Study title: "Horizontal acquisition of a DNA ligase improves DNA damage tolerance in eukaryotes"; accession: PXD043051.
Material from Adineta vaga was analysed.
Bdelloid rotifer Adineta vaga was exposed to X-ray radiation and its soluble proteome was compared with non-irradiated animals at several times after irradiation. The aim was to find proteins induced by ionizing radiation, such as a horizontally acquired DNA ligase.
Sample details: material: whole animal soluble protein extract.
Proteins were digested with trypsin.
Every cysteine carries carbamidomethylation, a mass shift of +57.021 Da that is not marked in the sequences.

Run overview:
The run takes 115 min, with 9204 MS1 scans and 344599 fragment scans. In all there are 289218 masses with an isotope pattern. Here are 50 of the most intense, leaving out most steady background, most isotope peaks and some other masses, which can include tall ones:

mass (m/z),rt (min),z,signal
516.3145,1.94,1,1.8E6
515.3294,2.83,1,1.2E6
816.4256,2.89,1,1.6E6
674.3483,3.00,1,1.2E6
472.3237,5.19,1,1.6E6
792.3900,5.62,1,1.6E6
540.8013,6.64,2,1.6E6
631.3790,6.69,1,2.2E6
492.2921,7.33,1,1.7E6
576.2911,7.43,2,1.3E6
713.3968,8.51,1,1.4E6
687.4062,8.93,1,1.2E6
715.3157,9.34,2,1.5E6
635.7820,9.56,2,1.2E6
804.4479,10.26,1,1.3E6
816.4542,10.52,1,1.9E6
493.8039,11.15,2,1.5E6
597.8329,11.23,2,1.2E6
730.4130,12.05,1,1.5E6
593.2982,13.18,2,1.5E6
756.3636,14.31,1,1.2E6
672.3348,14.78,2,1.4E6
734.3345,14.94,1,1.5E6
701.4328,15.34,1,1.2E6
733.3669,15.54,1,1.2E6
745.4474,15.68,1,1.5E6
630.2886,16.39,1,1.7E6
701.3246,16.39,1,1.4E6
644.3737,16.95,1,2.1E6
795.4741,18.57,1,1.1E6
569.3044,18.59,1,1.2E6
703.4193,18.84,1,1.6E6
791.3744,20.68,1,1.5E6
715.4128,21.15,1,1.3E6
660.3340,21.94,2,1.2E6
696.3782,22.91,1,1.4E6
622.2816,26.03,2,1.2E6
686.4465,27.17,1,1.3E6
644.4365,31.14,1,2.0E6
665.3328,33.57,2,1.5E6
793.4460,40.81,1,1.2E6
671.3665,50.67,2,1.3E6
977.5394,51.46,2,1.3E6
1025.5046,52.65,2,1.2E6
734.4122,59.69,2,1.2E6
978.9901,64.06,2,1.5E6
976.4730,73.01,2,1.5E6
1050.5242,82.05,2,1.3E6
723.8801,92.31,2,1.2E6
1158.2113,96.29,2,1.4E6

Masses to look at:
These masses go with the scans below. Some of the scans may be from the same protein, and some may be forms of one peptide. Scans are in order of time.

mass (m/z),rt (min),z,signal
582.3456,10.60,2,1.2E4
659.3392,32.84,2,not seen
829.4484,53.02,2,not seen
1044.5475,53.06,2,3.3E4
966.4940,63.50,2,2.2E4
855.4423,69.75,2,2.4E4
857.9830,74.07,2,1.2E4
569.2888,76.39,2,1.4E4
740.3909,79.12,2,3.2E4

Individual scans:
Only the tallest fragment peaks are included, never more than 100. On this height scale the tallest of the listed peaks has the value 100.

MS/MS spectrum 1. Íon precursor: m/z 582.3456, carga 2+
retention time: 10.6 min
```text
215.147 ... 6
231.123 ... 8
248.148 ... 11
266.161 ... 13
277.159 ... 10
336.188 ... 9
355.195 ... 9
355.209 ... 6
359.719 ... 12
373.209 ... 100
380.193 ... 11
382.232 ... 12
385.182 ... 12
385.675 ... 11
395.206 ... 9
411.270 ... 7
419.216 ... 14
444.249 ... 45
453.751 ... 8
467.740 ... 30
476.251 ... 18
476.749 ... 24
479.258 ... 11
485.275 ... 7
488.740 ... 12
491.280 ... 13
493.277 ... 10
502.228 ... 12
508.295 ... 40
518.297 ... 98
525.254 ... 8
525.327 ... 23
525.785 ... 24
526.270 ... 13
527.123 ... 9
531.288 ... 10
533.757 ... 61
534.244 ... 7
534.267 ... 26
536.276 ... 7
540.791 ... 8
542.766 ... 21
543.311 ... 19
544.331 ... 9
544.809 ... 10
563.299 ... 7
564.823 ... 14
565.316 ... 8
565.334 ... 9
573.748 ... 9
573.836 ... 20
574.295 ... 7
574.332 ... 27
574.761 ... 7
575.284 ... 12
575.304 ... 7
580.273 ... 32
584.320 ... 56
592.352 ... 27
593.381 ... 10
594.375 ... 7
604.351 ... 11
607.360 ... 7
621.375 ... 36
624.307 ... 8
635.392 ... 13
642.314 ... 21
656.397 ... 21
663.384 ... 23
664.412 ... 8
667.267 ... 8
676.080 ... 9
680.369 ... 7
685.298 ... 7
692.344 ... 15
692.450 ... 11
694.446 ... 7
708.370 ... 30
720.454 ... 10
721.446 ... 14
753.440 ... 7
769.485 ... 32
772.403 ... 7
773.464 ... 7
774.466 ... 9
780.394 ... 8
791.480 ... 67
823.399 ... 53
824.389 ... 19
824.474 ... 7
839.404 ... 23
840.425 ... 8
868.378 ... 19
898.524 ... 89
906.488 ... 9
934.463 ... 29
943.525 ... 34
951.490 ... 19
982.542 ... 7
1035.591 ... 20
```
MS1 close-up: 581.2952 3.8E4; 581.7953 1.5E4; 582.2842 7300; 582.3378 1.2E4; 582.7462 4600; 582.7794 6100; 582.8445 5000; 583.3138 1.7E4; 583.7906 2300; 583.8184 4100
Fragment matches: 543.311 [y5+]; 656.397 [y6+ +L]; 769.485 [y7+ +I]; 898.524 [y8+ +E]; 1035.591 [y9+ +H]; 518.297 [y9++]; 266.161 [b2+ +KH]; 395.206 [b3+ +E]; 508.295 [b4+ +I]; 621.375 [b5+ +L]; 248.148 [b2-H2O+]; 604.351 [b5-NH3+]; 593.381 [a5+]; 573.836 [prec-NH3++]; 380.193 [int. HEI]; 493.277 [int. HEIL]
Sequence: KHEILIAPDK (tentative)
Source protein: Roadblock/LAMTOR2 domain-containing protein (EDS130_LOCUS5728, A0A813TUR0, Adineta ricciae), if the peptide is right

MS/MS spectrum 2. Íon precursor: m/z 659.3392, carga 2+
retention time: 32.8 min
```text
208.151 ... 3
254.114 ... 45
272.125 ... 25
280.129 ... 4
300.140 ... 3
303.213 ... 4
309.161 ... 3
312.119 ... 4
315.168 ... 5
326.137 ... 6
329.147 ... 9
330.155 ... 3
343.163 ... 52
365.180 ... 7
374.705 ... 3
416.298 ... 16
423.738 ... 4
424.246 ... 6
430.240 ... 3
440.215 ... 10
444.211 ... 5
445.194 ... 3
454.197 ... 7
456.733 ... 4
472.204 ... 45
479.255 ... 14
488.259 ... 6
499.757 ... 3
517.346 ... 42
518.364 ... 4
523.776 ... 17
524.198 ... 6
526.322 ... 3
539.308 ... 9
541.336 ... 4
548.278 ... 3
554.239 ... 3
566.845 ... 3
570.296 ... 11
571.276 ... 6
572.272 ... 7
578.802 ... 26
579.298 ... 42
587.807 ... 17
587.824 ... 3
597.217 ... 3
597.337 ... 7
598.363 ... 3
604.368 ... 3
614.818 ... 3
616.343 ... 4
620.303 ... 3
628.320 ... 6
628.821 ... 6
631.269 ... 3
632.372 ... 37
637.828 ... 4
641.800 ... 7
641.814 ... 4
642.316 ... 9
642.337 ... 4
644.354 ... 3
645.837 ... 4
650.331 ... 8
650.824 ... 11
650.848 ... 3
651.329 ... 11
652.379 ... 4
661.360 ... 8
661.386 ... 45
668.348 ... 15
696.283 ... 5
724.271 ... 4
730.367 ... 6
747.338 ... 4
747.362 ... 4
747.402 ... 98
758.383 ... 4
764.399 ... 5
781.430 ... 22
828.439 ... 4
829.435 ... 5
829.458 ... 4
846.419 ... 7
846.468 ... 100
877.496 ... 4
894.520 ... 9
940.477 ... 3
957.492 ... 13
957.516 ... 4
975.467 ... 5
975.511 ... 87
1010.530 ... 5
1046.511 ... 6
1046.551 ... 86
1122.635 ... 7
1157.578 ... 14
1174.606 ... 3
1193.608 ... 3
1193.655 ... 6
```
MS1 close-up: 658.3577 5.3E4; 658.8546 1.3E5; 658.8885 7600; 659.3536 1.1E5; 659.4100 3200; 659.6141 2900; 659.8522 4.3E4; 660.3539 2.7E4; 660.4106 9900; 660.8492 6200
Fragment matches: 303.213 [y2+ +KR]; 416.298 [y3+ +L]; 517.346 [y4+ +T]; 632.372 [y5+ +D]; 747.402 [y6+ +D]; 846.468 [y7+ +V]; 423.738 [y7++]; 975.511 [y8+ +E]; 488.259 [y8++]; 1046.551 [y9+ +A]; 523.776 [y9++]; 1174.606 [y10+ +Q]; 587.807 [y10++]; 272.125 [b2+ +[+42.0106]-TQ]; 343.163 [b3+ +A]; 472.204 [b4+ +E]; 571.276 [b5+ +V]; 730.367 [y6-NH3+]; 829.435 [y7-NH3+]; 957.492 [y8-H2O+]; 479.255 [y8-H2O++]; 1157.578 [y10-NH3+]; 578.802 [y10-H2O++]; 579.298 [y10-NH3++]; 254.114 [b2-H2O+]; 326.137 [b3-NH3+]; 454.197 [b4-H2O+]; 315.168 [a3+]; 444.211 [a4+]; 650.331 [prec-H2O++]; 650.824 [prec-NH3++]; 329.147 [int. QAE]; 445.194 [int. DDTL]; 651.329 [prec-NH3++ iso1]
Sequence: [+42.0106]-TQAEVDDTLKR (firm)
Source protein: a variant or close relative of Roadblock/LAMTOR2 domain-containing protein (EDS130_LOCUS5728, A0A813TUR0, Adineta ricciae)

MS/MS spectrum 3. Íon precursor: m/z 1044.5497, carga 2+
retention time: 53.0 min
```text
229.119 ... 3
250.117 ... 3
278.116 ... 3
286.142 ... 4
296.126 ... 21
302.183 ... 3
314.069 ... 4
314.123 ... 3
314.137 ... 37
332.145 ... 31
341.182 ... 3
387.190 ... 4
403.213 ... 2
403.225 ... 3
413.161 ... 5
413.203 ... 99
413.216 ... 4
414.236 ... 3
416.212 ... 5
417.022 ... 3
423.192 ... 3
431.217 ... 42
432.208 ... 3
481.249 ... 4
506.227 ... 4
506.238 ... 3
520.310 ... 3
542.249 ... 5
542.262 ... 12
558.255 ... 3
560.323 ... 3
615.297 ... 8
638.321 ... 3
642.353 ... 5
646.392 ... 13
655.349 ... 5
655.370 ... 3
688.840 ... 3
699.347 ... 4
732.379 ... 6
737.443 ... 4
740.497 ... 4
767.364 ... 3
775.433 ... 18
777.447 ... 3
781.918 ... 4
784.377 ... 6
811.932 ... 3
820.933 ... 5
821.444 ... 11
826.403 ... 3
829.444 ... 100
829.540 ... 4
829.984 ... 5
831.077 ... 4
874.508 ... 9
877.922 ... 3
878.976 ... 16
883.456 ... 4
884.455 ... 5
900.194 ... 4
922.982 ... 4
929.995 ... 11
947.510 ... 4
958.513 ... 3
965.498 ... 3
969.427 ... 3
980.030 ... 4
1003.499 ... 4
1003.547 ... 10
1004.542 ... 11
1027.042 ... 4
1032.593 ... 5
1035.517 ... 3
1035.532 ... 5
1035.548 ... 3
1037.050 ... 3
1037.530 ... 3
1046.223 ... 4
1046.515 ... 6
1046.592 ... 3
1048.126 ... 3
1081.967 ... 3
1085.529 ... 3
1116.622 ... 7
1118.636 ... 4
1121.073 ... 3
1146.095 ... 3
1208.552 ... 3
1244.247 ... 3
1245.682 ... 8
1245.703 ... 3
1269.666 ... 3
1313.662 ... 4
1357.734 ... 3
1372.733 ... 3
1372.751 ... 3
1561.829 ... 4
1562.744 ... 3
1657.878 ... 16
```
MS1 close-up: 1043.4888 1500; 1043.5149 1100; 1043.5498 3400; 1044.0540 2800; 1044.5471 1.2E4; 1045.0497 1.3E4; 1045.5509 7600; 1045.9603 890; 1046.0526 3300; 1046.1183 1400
Fragment matches: 646.392 [y5+]; 775.433 [y6+ +E]; 874.508 [y7+ +V]; 1003.547 [y8+ +E]; 1116.622 [y9+ +I]; 1372.751 [y11+ +QQ]; 1657.878 [y14+ +PST]; 829.444 [y14++]; 878.976 [y15++ +V]; 980.030 [y17++ +TT]; 332.145 [b3+ +[+42.0106]-STT]; 431.217 [b4+ +V]; 615.297 [b6+ +PS]; 1313.662 [b12+]; 820.933 [y14-NH3++]; 314.137 [b3-H2O+]; 413.203 [b4-H2O+]; 826.403 [b8-H2O+]; 1035.532 [prec-H2O++]; 229.119 [int. EV]; 286.142 [int. PST]; 542.262 [int. PSTQQ]; 1004.542 [y8+ iso1]
Sequence: [+42.0106]-STTVPSTQQIEVEETIKR (firm)
Source protein: Roadblock/LAMTOR2 domain-containing protein (EDS130_LOCUS5728, A0A813TUR0, Adineta ricciae)

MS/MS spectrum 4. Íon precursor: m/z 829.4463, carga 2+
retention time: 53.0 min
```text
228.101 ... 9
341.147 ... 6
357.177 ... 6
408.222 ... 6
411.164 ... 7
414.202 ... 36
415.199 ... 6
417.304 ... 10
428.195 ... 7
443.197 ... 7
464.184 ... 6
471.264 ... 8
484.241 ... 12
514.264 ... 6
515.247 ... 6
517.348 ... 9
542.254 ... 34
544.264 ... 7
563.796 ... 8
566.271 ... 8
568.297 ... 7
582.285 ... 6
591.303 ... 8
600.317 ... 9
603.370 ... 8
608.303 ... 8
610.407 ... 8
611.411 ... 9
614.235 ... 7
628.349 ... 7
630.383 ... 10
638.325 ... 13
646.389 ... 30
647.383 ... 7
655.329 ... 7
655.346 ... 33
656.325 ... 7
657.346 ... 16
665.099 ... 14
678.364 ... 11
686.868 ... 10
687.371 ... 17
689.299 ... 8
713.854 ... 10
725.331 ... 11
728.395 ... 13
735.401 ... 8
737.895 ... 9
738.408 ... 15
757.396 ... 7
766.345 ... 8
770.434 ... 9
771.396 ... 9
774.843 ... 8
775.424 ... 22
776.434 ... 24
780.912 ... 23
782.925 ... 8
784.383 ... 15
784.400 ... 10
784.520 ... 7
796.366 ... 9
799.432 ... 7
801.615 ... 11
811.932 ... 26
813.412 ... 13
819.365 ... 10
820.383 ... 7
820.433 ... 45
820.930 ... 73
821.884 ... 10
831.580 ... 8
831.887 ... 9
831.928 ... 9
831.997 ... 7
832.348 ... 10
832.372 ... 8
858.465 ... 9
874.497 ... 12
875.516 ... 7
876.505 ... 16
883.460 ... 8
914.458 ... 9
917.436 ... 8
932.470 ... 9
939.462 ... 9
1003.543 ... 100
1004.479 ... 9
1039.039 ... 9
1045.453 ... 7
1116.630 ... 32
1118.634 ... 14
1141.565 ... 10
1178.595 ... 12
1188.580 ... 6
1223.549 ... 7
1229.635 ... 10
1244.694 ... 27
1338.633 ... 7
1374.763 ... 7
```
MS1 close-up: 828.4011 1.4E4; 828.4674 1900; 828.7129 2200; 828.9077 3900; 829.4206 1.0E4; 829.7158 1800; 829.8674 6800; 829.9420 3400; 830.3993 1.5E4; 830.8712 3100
Compared with scan 3, this peptide measures about 430.21 Da lighter. The peaks in common include scan 3's y5+, y6+, y7+, y8+ and y9+. Moved by the same mass: scan 3's b12+ to 883.460 (b8+ here).
Fragment matches: 517.348 [y4+]; 646.389 [y5+ +E]; 775.424 [y6+ +E]; 874.497 [y7+ +V]; 1003.543 [y8+ +E]; 1116.630 [y9+ +I]; 1244.694 [y10+ +Q]; 686.868 [y11++ +Q]; 780.912 [y13++ +ST]; 414.202 [b4+]; 542.254 [b5+ +Q]; 655.346 [b6+ +I]; 784.383 [b7+ +E]; 883.460 [b8+ +V]; 678.364 [y11-NH3++]; 728.395 [y12-H2O++]; 638.325 [b6-NH3+]; 1338.633 [b12-NH3+]; 514.264 [a5+]; 820.433 [prec-H2O++]; 820.930 [prec-NH3++]
Sequence: PSTQQIEVEETIKR (firm)
Source protein: Roadblock/LAMTOR2 domain-containing protein (EDS130_LOCUS5728, A0A813TUR0, Adineta ricciae)

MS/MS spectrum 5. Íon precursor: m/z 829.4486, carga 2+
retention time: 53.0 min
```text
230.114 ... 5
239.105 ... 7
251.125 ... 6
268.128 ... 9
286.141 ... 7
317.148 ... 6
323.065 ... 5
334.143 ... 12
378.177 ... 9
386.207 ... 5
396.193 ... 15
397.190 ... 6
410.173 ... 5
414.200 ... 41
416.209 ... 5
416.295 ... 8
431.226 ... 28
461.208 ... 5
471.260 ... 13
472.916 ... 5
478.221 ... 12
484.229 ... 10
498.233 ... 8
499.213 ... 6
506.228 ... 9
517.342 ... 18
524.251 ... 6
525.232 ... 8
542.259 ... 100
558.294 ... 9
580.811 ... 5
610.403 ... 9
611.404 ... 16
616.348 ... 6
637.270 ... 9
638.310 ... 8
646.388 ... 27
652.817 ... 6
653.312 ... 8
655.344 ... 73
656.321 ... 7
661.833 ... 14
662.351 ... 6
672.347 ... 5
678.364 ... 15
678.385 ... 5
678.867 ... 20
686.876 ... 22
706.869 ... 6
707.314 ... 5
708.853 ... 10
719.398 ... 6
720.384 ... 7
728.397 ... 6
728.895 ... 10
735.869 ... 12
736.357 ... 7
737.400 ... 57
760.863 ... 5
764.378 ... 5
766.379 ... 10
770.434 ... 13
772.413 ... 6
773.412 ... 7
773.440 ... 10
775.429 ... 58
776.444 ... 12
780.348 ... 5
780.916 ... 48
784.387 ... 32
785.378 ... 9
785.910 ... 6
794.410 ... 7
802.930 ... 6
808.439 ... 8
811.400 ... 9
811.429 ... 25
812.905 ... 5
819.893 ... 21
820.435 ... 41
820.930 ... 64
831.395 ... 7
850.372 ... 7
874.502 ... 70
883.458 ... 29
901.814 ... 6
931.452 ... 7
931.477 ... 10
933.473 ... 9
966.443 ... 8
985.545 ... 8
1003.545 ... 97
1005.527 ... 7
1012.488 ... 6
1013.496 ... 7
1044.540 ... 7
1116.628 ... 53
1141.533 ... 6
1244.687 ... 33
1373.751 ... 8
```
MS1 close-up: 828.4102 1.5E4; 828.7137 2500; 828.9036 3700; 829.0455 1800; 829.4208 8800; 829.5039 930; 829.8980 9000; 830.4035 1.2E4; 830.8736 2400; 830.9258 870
Same precursor as scan 4 and at about the same time. The peaks in common include that scan's y5+, y6+, y7+, y8+, y9+, y10+, y11++ and y13++.
Fragment matches: 416.295 [y3+ +IKR]; 517.342 [y4+ +T]; 646.388 [y5+ +E]; 775.429 [y6+ +E]; 874.502 [y7+ +V]; 1003.545 [y8+ +E]; 1116.628 [y9+ +I]; 1244.687 [y10+ +Q]; 686.876 [y11++ +Q]; 737.400 [y12++ +T]; 780.916 [y13++ +S]; 286.141 [b3+ +PST]; 414.200 [b4+ +Q]; 542.259 [b5+ +Q]; 655.344 [b6+ +I]; 784.387 [b7+ +E]; 883.458 [b8+ +V]; 1012.488 [b9+ +E]; 1141.533 [b10+ +E]; 985.545 [y8-H2O+]; 678.364 [y11-NH3++]; 728.397 [y12-H2O++]; 728.895 [y12-NH3++]; 772.413 [y13-NH3++]; 268.128 [b3-H2O+]; 396.193 [b4-H2O+]; 524.251 [b5-H2O+]; 525.232 [b5-NH3+]; 638.310 [b6-NH3+]; 766.379 [b7-H2O+]; 386.207 [a4+]; 820.435 [prec-H2O++]; 820.930 [prec-NH3++]; 230.114 [int. TQ]; 317.148 [int. STQ]; 471.260 [int. TQQI]; 678.867 [y11-NH3++ iso1]; 1013.496 [b9+ iso1]
Sequence: PSTQQIEVEETIKR (firm)
Source protein: Roadblock/LAMTOR2 domain-containing protein (EDS130_LOCUS5728, A0A813TUR0, Adineta ricciae)

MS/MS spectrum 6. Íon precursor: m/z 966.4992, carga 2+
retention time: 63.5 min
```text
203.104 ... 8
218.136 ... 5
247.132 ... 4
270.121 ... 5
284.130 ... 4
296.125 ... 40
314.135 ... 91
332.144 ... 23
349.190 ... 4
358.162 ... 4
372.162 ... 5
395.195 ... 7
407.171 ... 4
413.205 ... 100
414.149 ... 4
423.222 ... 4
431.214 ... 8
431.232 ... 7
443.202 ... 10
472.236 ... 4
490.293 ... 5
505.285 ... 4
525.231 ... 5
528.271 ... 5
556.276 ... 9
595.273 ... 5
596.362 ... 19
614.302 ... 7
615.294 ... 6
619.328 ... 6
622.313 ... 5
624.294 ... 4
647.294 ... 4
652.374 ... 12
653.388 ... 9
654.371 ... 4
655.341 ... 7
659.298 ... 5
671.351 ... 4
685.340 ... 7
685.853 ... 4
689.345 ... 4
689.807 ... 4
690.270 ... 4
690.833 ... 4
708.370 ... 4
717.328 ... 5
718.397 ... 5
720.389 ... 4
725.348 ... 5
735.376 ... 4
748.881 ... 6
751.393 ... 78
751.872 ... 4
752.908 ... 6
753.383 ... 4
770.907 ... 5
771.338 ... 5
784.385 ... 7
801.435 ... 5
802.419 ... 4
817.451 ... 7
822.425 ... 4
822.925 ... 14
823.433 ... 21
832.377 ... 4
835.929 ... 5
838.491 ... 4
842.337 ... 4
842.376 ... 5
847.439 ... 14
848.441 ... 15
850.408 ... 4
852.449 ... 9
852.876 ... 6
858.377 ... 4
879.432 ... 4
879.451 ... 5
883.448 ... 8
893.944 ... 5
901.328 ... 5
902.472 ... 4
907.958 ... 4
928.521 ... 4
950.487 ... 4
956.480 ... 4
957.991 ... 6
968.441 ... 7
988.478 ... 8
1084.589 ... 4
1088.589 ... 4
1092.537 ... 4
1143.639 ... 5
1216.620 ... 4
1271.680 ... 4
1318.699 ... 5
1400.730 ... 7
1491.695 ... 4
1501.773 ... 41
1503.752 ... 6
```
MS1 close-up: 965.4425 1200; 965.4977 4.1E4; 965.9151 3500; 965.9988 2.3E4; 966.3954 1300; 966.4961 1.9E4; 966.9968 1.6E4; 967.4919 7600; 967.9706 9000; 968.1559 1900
Compared with scan 3, this peptide measures about 156.10 Da lighter. Shared peaks include that scan's b3+, b4+ and b6+. Moved by the same mass: that scan's y5+ to 490.293 (y4+ here), y6+ to 619.328 (y5+ here), y7+ to 718.397 (y6+ here), y8+ to 847.439 (y7+ here), y14+ to 1501.773 (y13+ here).
Fragment matches: 490.293 [y4+]; 619.328 [y5+ +E]; 718.397 [y6+ +V]; 847.439 [y7+ +E]; 1088.589 [y9+ +QI]; 1216.620 [y10+ +Q]; 1501.773 [y13+ +PST]; 751.393 [y13++]; 332.144 [b3+ +[+42.0106]-STT]; 431.214 [b4+ +V]; 528.271 [b5+ +P]; 615.294 [b6+ +S]; 314.135 [b3-H2O+]; 413.205 [b4-H2O+]; 203.104 [a2+]; 957.991 [prec-NH3++]; 358.162 [int. EVE]; 655.341 [int. PSTQQI]; 848.441 [y7+ iso1]
Sequence: [+42.0106]-STTVPSTQQIEVEETIK (firm)
Source protein: Roadblock/LAMTOR2 domain-containing protein (EDS130_LOCUS5728, A0A813TUR0, Adineta ricciae)

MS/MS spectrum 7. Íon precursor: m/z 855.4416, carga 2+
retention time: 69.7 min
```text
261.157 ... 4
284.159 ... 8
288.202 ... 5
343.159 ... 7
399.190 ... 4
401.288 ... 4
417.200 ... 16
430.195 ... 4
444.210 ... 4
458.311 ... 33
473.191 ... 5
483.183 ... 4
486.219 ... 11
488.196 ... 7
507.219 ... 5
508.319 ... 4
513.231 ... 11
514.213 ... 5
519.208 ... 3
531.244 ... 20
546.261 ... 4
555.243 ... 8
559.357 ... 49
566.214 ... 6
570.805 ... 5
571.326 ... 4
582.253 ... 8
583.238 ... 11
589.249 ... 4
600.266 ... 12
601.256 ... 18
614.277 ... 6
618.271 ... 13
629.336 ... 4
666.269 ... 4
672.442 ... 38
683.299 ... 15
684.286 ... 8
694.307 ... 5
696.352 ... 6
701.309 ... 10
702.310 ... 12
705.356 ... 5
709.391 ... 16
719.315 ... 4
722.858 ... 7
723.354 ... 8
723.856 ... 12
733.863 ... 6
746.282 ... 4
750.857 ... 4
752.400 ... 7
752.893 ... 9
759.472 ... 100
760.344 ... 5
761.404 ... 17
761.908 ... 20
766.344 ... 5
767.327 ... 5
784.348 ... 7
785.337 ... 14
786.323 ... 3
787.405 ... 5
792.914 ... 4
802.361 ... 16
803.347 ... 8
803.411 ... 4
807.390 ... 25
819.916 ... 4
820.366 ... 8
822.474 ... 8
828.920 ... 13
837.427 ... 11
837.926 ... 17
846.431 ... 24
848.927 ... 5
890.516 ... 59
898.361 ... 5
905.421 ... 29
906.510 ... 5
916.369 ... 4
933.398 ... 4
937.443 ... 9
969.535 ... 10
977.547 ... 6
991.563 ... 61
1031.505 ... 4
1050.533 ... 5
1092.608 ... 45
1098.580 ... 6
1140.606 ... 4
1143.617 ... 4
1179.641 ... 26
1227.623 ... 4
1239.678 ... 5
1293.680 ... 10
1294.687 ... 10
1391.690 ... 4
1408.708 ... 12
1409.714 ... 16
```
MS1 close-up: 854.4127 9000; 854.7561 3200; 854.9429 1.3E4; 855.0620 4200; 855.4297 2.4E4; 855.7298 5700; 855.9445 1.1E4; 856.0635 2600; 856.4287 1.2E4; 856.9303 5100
Fragment matches: 288.202 [y2+ +IR]; 401.288 [y3+ +L]; 458.311 [y4+ +G]; 559.357 [y5+ +T]; 672.442 [y6+ +L]; 759.472 [y7+ +S]; 890.516 [y8+ +M]; 991.563 [y9+ +T]; 1092.608 [y10+ +T]; 1179.641 [y11+ +S]; 1293.680 [y12+ +N]; 1408.708 [y13+ +D]; 761.404 [y14++ +I]; 417.200 [b4+]; 531.244 [b5+ +N]; 618.271 [b6+ +S]; 719.315 [b7+ +T]; 820.366 [b8+ +T]; 1391.690 [y13-NH3+]; 696.352 [y13-NH3++]; 752.400 [y14-H2O++]; 752.893 [y14-NH3++]; 803.411 [y15-NH3++]; 284.159 [b3-H2O+]; 399.190 [b4-H2O+]; 513.231 [b5-H2O+]; 514.213 [b5-NH3+]; 600.266 [b6-H2O+]; 601.256 [b6-NH3+]; 701.309 [b7-H2O+]; 802.361 [b8-H2O+]; 803.347 [b8-NH3+]; 933.398 [b9-H2O+]; 846.431 [prec-H2O++]; 343.159 [int. IDN]; 430.195 [int. IDNS]; 444.210 [int. TIDN]; 761.908 [y14++ iso1]; 1294.687 [y12+ iso1]; 1409.714 [y13+ iso1]
Sequence: STIDNSTTMSLTGLIR (firm)
Source protein: Roadblock/LAMTOR2 domain-containing protein (EDS130_LOCUS5728, A0A813TUR0, Adineta ricciae)

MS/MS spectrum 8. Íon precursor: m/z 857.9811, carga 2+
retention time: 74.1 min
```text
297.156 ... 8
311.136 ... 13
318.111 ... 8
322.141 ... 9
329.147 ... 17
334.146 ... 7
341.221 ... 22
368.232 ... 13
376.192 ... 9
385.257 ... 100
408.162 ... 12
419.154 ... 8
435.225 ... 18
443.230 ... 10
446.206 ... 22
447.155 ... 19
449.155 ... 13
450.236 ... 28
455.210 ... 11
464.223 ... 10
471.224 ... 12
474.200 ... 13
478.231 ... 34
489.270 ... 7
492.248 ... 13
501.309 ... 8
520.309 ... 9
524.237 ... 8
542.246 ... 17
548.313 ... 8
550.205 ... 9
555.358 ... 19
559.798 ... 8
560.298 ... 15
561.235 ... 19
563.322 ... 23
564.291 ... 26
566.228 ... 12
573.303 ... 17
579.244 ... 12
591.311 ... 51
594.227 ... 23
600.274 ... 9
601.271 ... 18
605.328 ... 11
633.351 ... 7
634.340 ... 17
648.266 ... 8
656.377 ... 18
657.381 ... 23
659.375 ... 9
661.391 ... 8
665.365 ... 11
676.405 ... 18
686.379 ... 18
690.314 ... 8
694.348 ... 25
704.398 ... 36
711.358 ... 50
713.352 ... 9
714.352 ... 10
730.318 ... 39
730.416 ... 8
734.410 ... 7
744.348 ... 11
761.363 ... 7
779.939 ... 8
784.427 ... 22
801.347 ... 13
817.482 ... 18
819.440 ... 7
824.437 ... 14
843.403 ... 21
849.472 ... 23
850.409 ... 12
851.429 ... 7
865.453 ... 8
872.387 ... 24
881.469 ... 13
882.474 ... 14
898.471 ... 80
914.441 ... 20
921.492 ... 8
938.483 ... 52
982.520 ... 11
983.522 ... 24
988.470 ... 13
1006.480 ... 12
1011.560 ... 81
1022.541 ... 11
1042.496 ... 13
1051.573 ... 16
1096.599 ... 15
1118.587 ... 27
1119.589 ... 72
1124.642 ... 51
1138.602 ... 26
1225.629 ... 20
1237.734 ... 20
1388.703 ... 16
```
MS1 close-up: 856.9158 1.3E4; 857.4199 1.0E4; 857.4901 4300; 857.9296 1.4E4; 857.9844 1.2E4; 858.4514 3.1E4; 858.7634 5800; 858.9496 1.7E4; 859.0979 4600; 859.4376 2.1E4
Fragment matches: 385.257 [y3+ +PIR]; 555.358 [y5+ +GI]; 784.427 [y7+ +ND]; 898.471 [y8+ +N]; 1011.560 [y9+ +I]; 1124.642 [y10+ +I]; 1237.734 [y11+ +L]; 779.939 [y14++ +TGY]; 478.231 [b5+]; 591.311 [b6+ +L]; 704.398 [b7+ +I]; 817.482 [b8+ +I]; 368.232 [y3-NH3+]; 297.156 [b4-H2O+]; 573.303 [b6-H2O+]; 686.379 [b7-H2O+]; 450.236 [a5+]; 563.322 [a6+]; 676.405 [a7+]; 849.472 [prec-NH3++]; 322.141 [int. TGY]; 435.225 [int. TGYL]
Sequence: GVTGYLIINNDGIPIR (firm)
Source protein: Roadblock/LAMTOR2 domain-containing protein (EDS130_LOCUS5728, A0A813TUR0, Adineta ricciae)
Probable second peptide in the scan: ADMEFPTTYPFAPPK [z=2] - 318.111 [b3+]; 341.221 [y3+]; 447.155 [b4+]; 594.227 [b5+]; 656.377 [y6+]; 819.440 [y7+]; 1118.587 [y10+]

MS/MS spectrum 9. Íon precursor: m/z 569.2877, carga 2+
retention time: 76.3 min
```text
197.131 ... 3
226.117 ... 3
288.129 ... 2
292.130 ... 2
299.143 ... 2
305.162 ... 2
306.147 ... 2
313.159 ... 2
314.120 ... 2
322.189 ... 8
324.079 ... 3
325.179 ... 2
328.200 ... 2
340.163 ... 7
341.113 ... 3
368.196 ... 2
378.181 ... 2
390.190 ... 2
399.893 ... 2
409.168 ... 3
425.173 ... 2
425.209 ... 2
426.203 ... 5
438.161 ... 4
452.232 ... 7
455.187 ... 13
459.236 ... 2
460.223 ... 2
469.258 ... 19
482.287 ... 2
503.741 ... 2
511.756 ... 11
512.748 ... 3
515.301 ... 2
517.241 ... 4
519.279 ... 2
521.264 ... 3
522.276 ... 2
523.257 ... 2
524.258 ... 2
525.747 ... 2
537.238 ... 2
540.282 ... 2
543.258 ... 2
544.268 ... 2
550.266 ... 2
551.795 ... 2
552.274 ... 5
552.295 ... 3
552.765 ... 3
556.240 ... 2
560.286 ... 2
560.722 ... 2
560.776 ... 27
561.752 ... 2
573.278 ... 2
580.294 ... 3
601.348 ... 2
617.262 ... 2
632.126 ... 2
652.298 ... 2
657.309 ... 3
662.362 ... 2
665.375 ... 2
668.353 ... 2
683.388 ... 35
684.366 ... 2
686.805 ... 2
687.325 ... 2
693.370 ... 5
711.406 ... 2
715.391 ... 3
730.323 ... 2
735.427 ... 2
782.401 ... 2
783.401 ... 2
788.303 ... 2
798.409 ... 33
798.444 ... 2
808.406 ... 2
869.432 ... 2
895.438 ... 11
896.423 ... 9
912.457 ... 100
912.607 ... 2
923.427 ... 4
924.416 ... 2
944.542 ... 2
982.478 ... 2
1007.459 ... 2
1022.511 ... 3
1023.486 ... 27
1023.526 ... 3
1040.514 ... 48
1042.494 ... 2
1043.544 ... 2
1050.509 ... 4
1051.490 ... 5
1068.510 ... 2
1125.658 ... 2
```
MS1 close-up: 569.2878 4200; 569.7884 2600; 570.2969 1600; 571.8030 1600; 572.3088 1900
Fragment matches: 322.189 [y2+ +FR]; 469.258 [y3+ +F]; 683.388 [y5+ +LT]; 798.409 [y6+ +D]; 912.457 [y7+ +N]; 1040.514 [y8+ +Q]; 226.117 [b2+ +PQ]; 340.163 [b3+ +N]; 455.187 [b4+ +D]; 305.162 [y2-NH3+]; 452.232 [y3-NH3+]; 552.295 [y4-H2O+]; 665.375 [y5-H2O+]; 895.438 [y7-NH3+]; 1022.511 [y8-H2O+]; 1023.486 [y8-NH3+]; 511.756 [y8-H2O++]; 438.161 [b4-NH3+]; 550.266 [b5-H2O+]; 652.298 [b6-NH3+]; 560.286 [prec-H2O++]; 560.776 [prec-NH3++]
Sequence: PQNDLTFFR (firm)
Source protein: Roadblock/LAMTOR2 domain-containing protein (EDS130_LOCUS5728, A0A813TUR0, Adineta ricciae)

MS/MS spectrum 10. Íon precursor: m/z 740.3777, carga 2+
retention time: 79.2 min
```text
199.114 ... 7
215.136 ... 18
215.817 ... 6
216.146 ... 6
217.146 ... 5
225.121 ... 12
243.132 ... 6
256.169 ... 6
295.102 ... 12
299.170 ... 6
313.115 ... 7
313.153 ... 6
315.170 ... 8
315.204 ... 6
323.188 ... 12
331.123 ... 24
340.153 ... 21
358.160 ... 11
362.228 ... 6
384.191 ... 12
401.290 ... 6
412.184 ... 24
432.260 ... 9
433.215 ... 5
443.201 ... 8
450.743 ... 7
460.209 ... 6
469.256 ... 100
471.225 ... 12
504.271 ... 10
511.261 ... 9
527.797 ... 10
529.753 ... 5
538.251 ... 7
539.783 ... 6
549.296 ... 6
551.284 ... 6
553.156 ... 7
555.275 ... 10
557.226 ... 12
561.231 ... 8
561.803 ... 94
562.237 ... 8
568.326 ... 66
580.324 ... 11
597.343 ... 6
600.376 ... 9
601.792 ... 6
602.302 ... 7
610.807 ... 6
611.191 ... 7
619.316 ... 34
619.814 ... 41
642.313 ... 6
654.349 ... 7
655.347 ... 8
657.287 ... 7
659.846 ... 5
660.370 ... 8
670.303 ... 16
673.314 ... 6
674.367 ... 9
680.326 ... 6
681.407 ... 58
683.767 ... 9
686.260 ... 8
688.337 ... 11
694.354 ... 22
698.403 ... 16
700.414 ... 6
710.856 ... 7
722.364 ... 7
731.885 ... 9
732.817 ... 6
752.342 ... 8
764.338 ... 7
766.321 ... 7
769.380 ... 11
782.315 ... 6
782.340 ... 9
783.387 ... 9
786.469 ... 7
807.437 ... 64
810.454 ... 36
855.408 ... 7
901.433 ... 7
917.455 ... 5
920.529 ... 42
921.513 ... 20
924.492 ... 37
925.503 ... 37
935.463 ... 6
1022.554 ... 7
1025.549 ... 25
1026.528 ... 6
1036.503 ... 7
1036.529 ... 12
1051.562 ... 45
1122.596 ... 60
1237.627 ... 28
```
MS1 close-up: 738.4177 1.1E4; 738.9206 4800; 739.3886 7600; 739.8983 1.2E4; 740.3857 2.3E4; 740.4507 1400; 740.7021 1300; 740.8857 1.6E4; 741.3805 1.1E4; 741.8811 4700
Fragment matches: 469.256 [y3+ +FFR]; 568.326 [y4+ +V]; 681.407 [y5+ +L]; 810.454 [y6+ +E]; 924.492 [y7+ +N]; 1025.549 [y8+ +T]; 1122.596 [y9+ +P]; 561.803 [y9++]; 1237.627 [y10+ +D]; 619.316 [y10++]; 243.132 [b2+ +EI]; 358.160 [b3+ +D]; 670.303 [b6+ +PTN]; 504.271 [y8-H2O++]; 610.807 [y10-NH3++]; 225.121 [b2-H2O+]; 340.153 [b3-H2O+]; 538.251 [b5-H2O+]; 782.315 [b7-NH3+]; 215.136 [a2+]; 642.313 [a6+]; 313.153 [int. PTN]; 555.275 [int. PTNEL]; 654.349 [int. PTNELV]; 619.814 [y10++ iso1]; 925.503 [y7+ iso1]
Sequence: EIDPTNELVFFR (firm)
Source protein: Roadblock/LAMTOR2 domain-containing protein (EDS130_LOCUS5728, A0A813TUR0, Adineta ricciae)

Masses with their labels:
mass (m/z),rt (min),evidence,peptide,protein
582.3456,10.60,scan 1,KHEILIAPDK (uncertain),"Roadblock/LAMTOR2 domain-containing protein (A0A813TUR0), if the peptide is right"
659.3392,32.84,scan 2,[+42.0106]-TQAEVDDTLKR,a variant or close relative of Roadblock/LAMTOR2 domain-containing protein (A0A813TUR0)
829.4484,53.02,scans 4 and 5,PSTQQIEVEETIKR,Roadblock/LAMTOR2 domain-containing protein (A0A813TUR0)
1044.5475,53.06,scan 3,[+42.0106]-STTVPSTQQIEVEETIKR,Roadblock/LAMTOR2 domain-containing protein (A0A813TUR0)
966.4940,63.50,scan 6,[+42.0106]-STTVPSTQQIEVEETIK,Roadblock/LAMTOR2 domain-containing protein (A0A813TUR0)
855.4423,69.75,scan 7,STIDNSTTMSLTGLIR,Roadblock/LAMTOR2 domain-containing protein (A0A813TUR0)
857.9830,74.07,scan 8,GVTGYLIINNDGIPIR,Roadblock/LAMTOR2 domain-containing protein (A0A813TUR0)
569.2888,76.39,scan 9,PQNDLTFFR,Roadblock/LAMTOR2 domain-containing protein (A0A813TUR0)
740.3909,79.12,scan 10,EIDPTNELVFFR,Roadblock/LAMTOR2 domain-containing protein (A0A813TUR0)

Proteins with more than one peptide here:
- Scans 2, 3, 4, 5, 6, 7, 8, 9 and 10: 8 peptides of Roadblock/LAMTOR2 domain-containing protein (EDS130_LOCUS5728, A0A813TUR0, Adineta ricciae) or of its close relatives. Scan 1 may belong here too.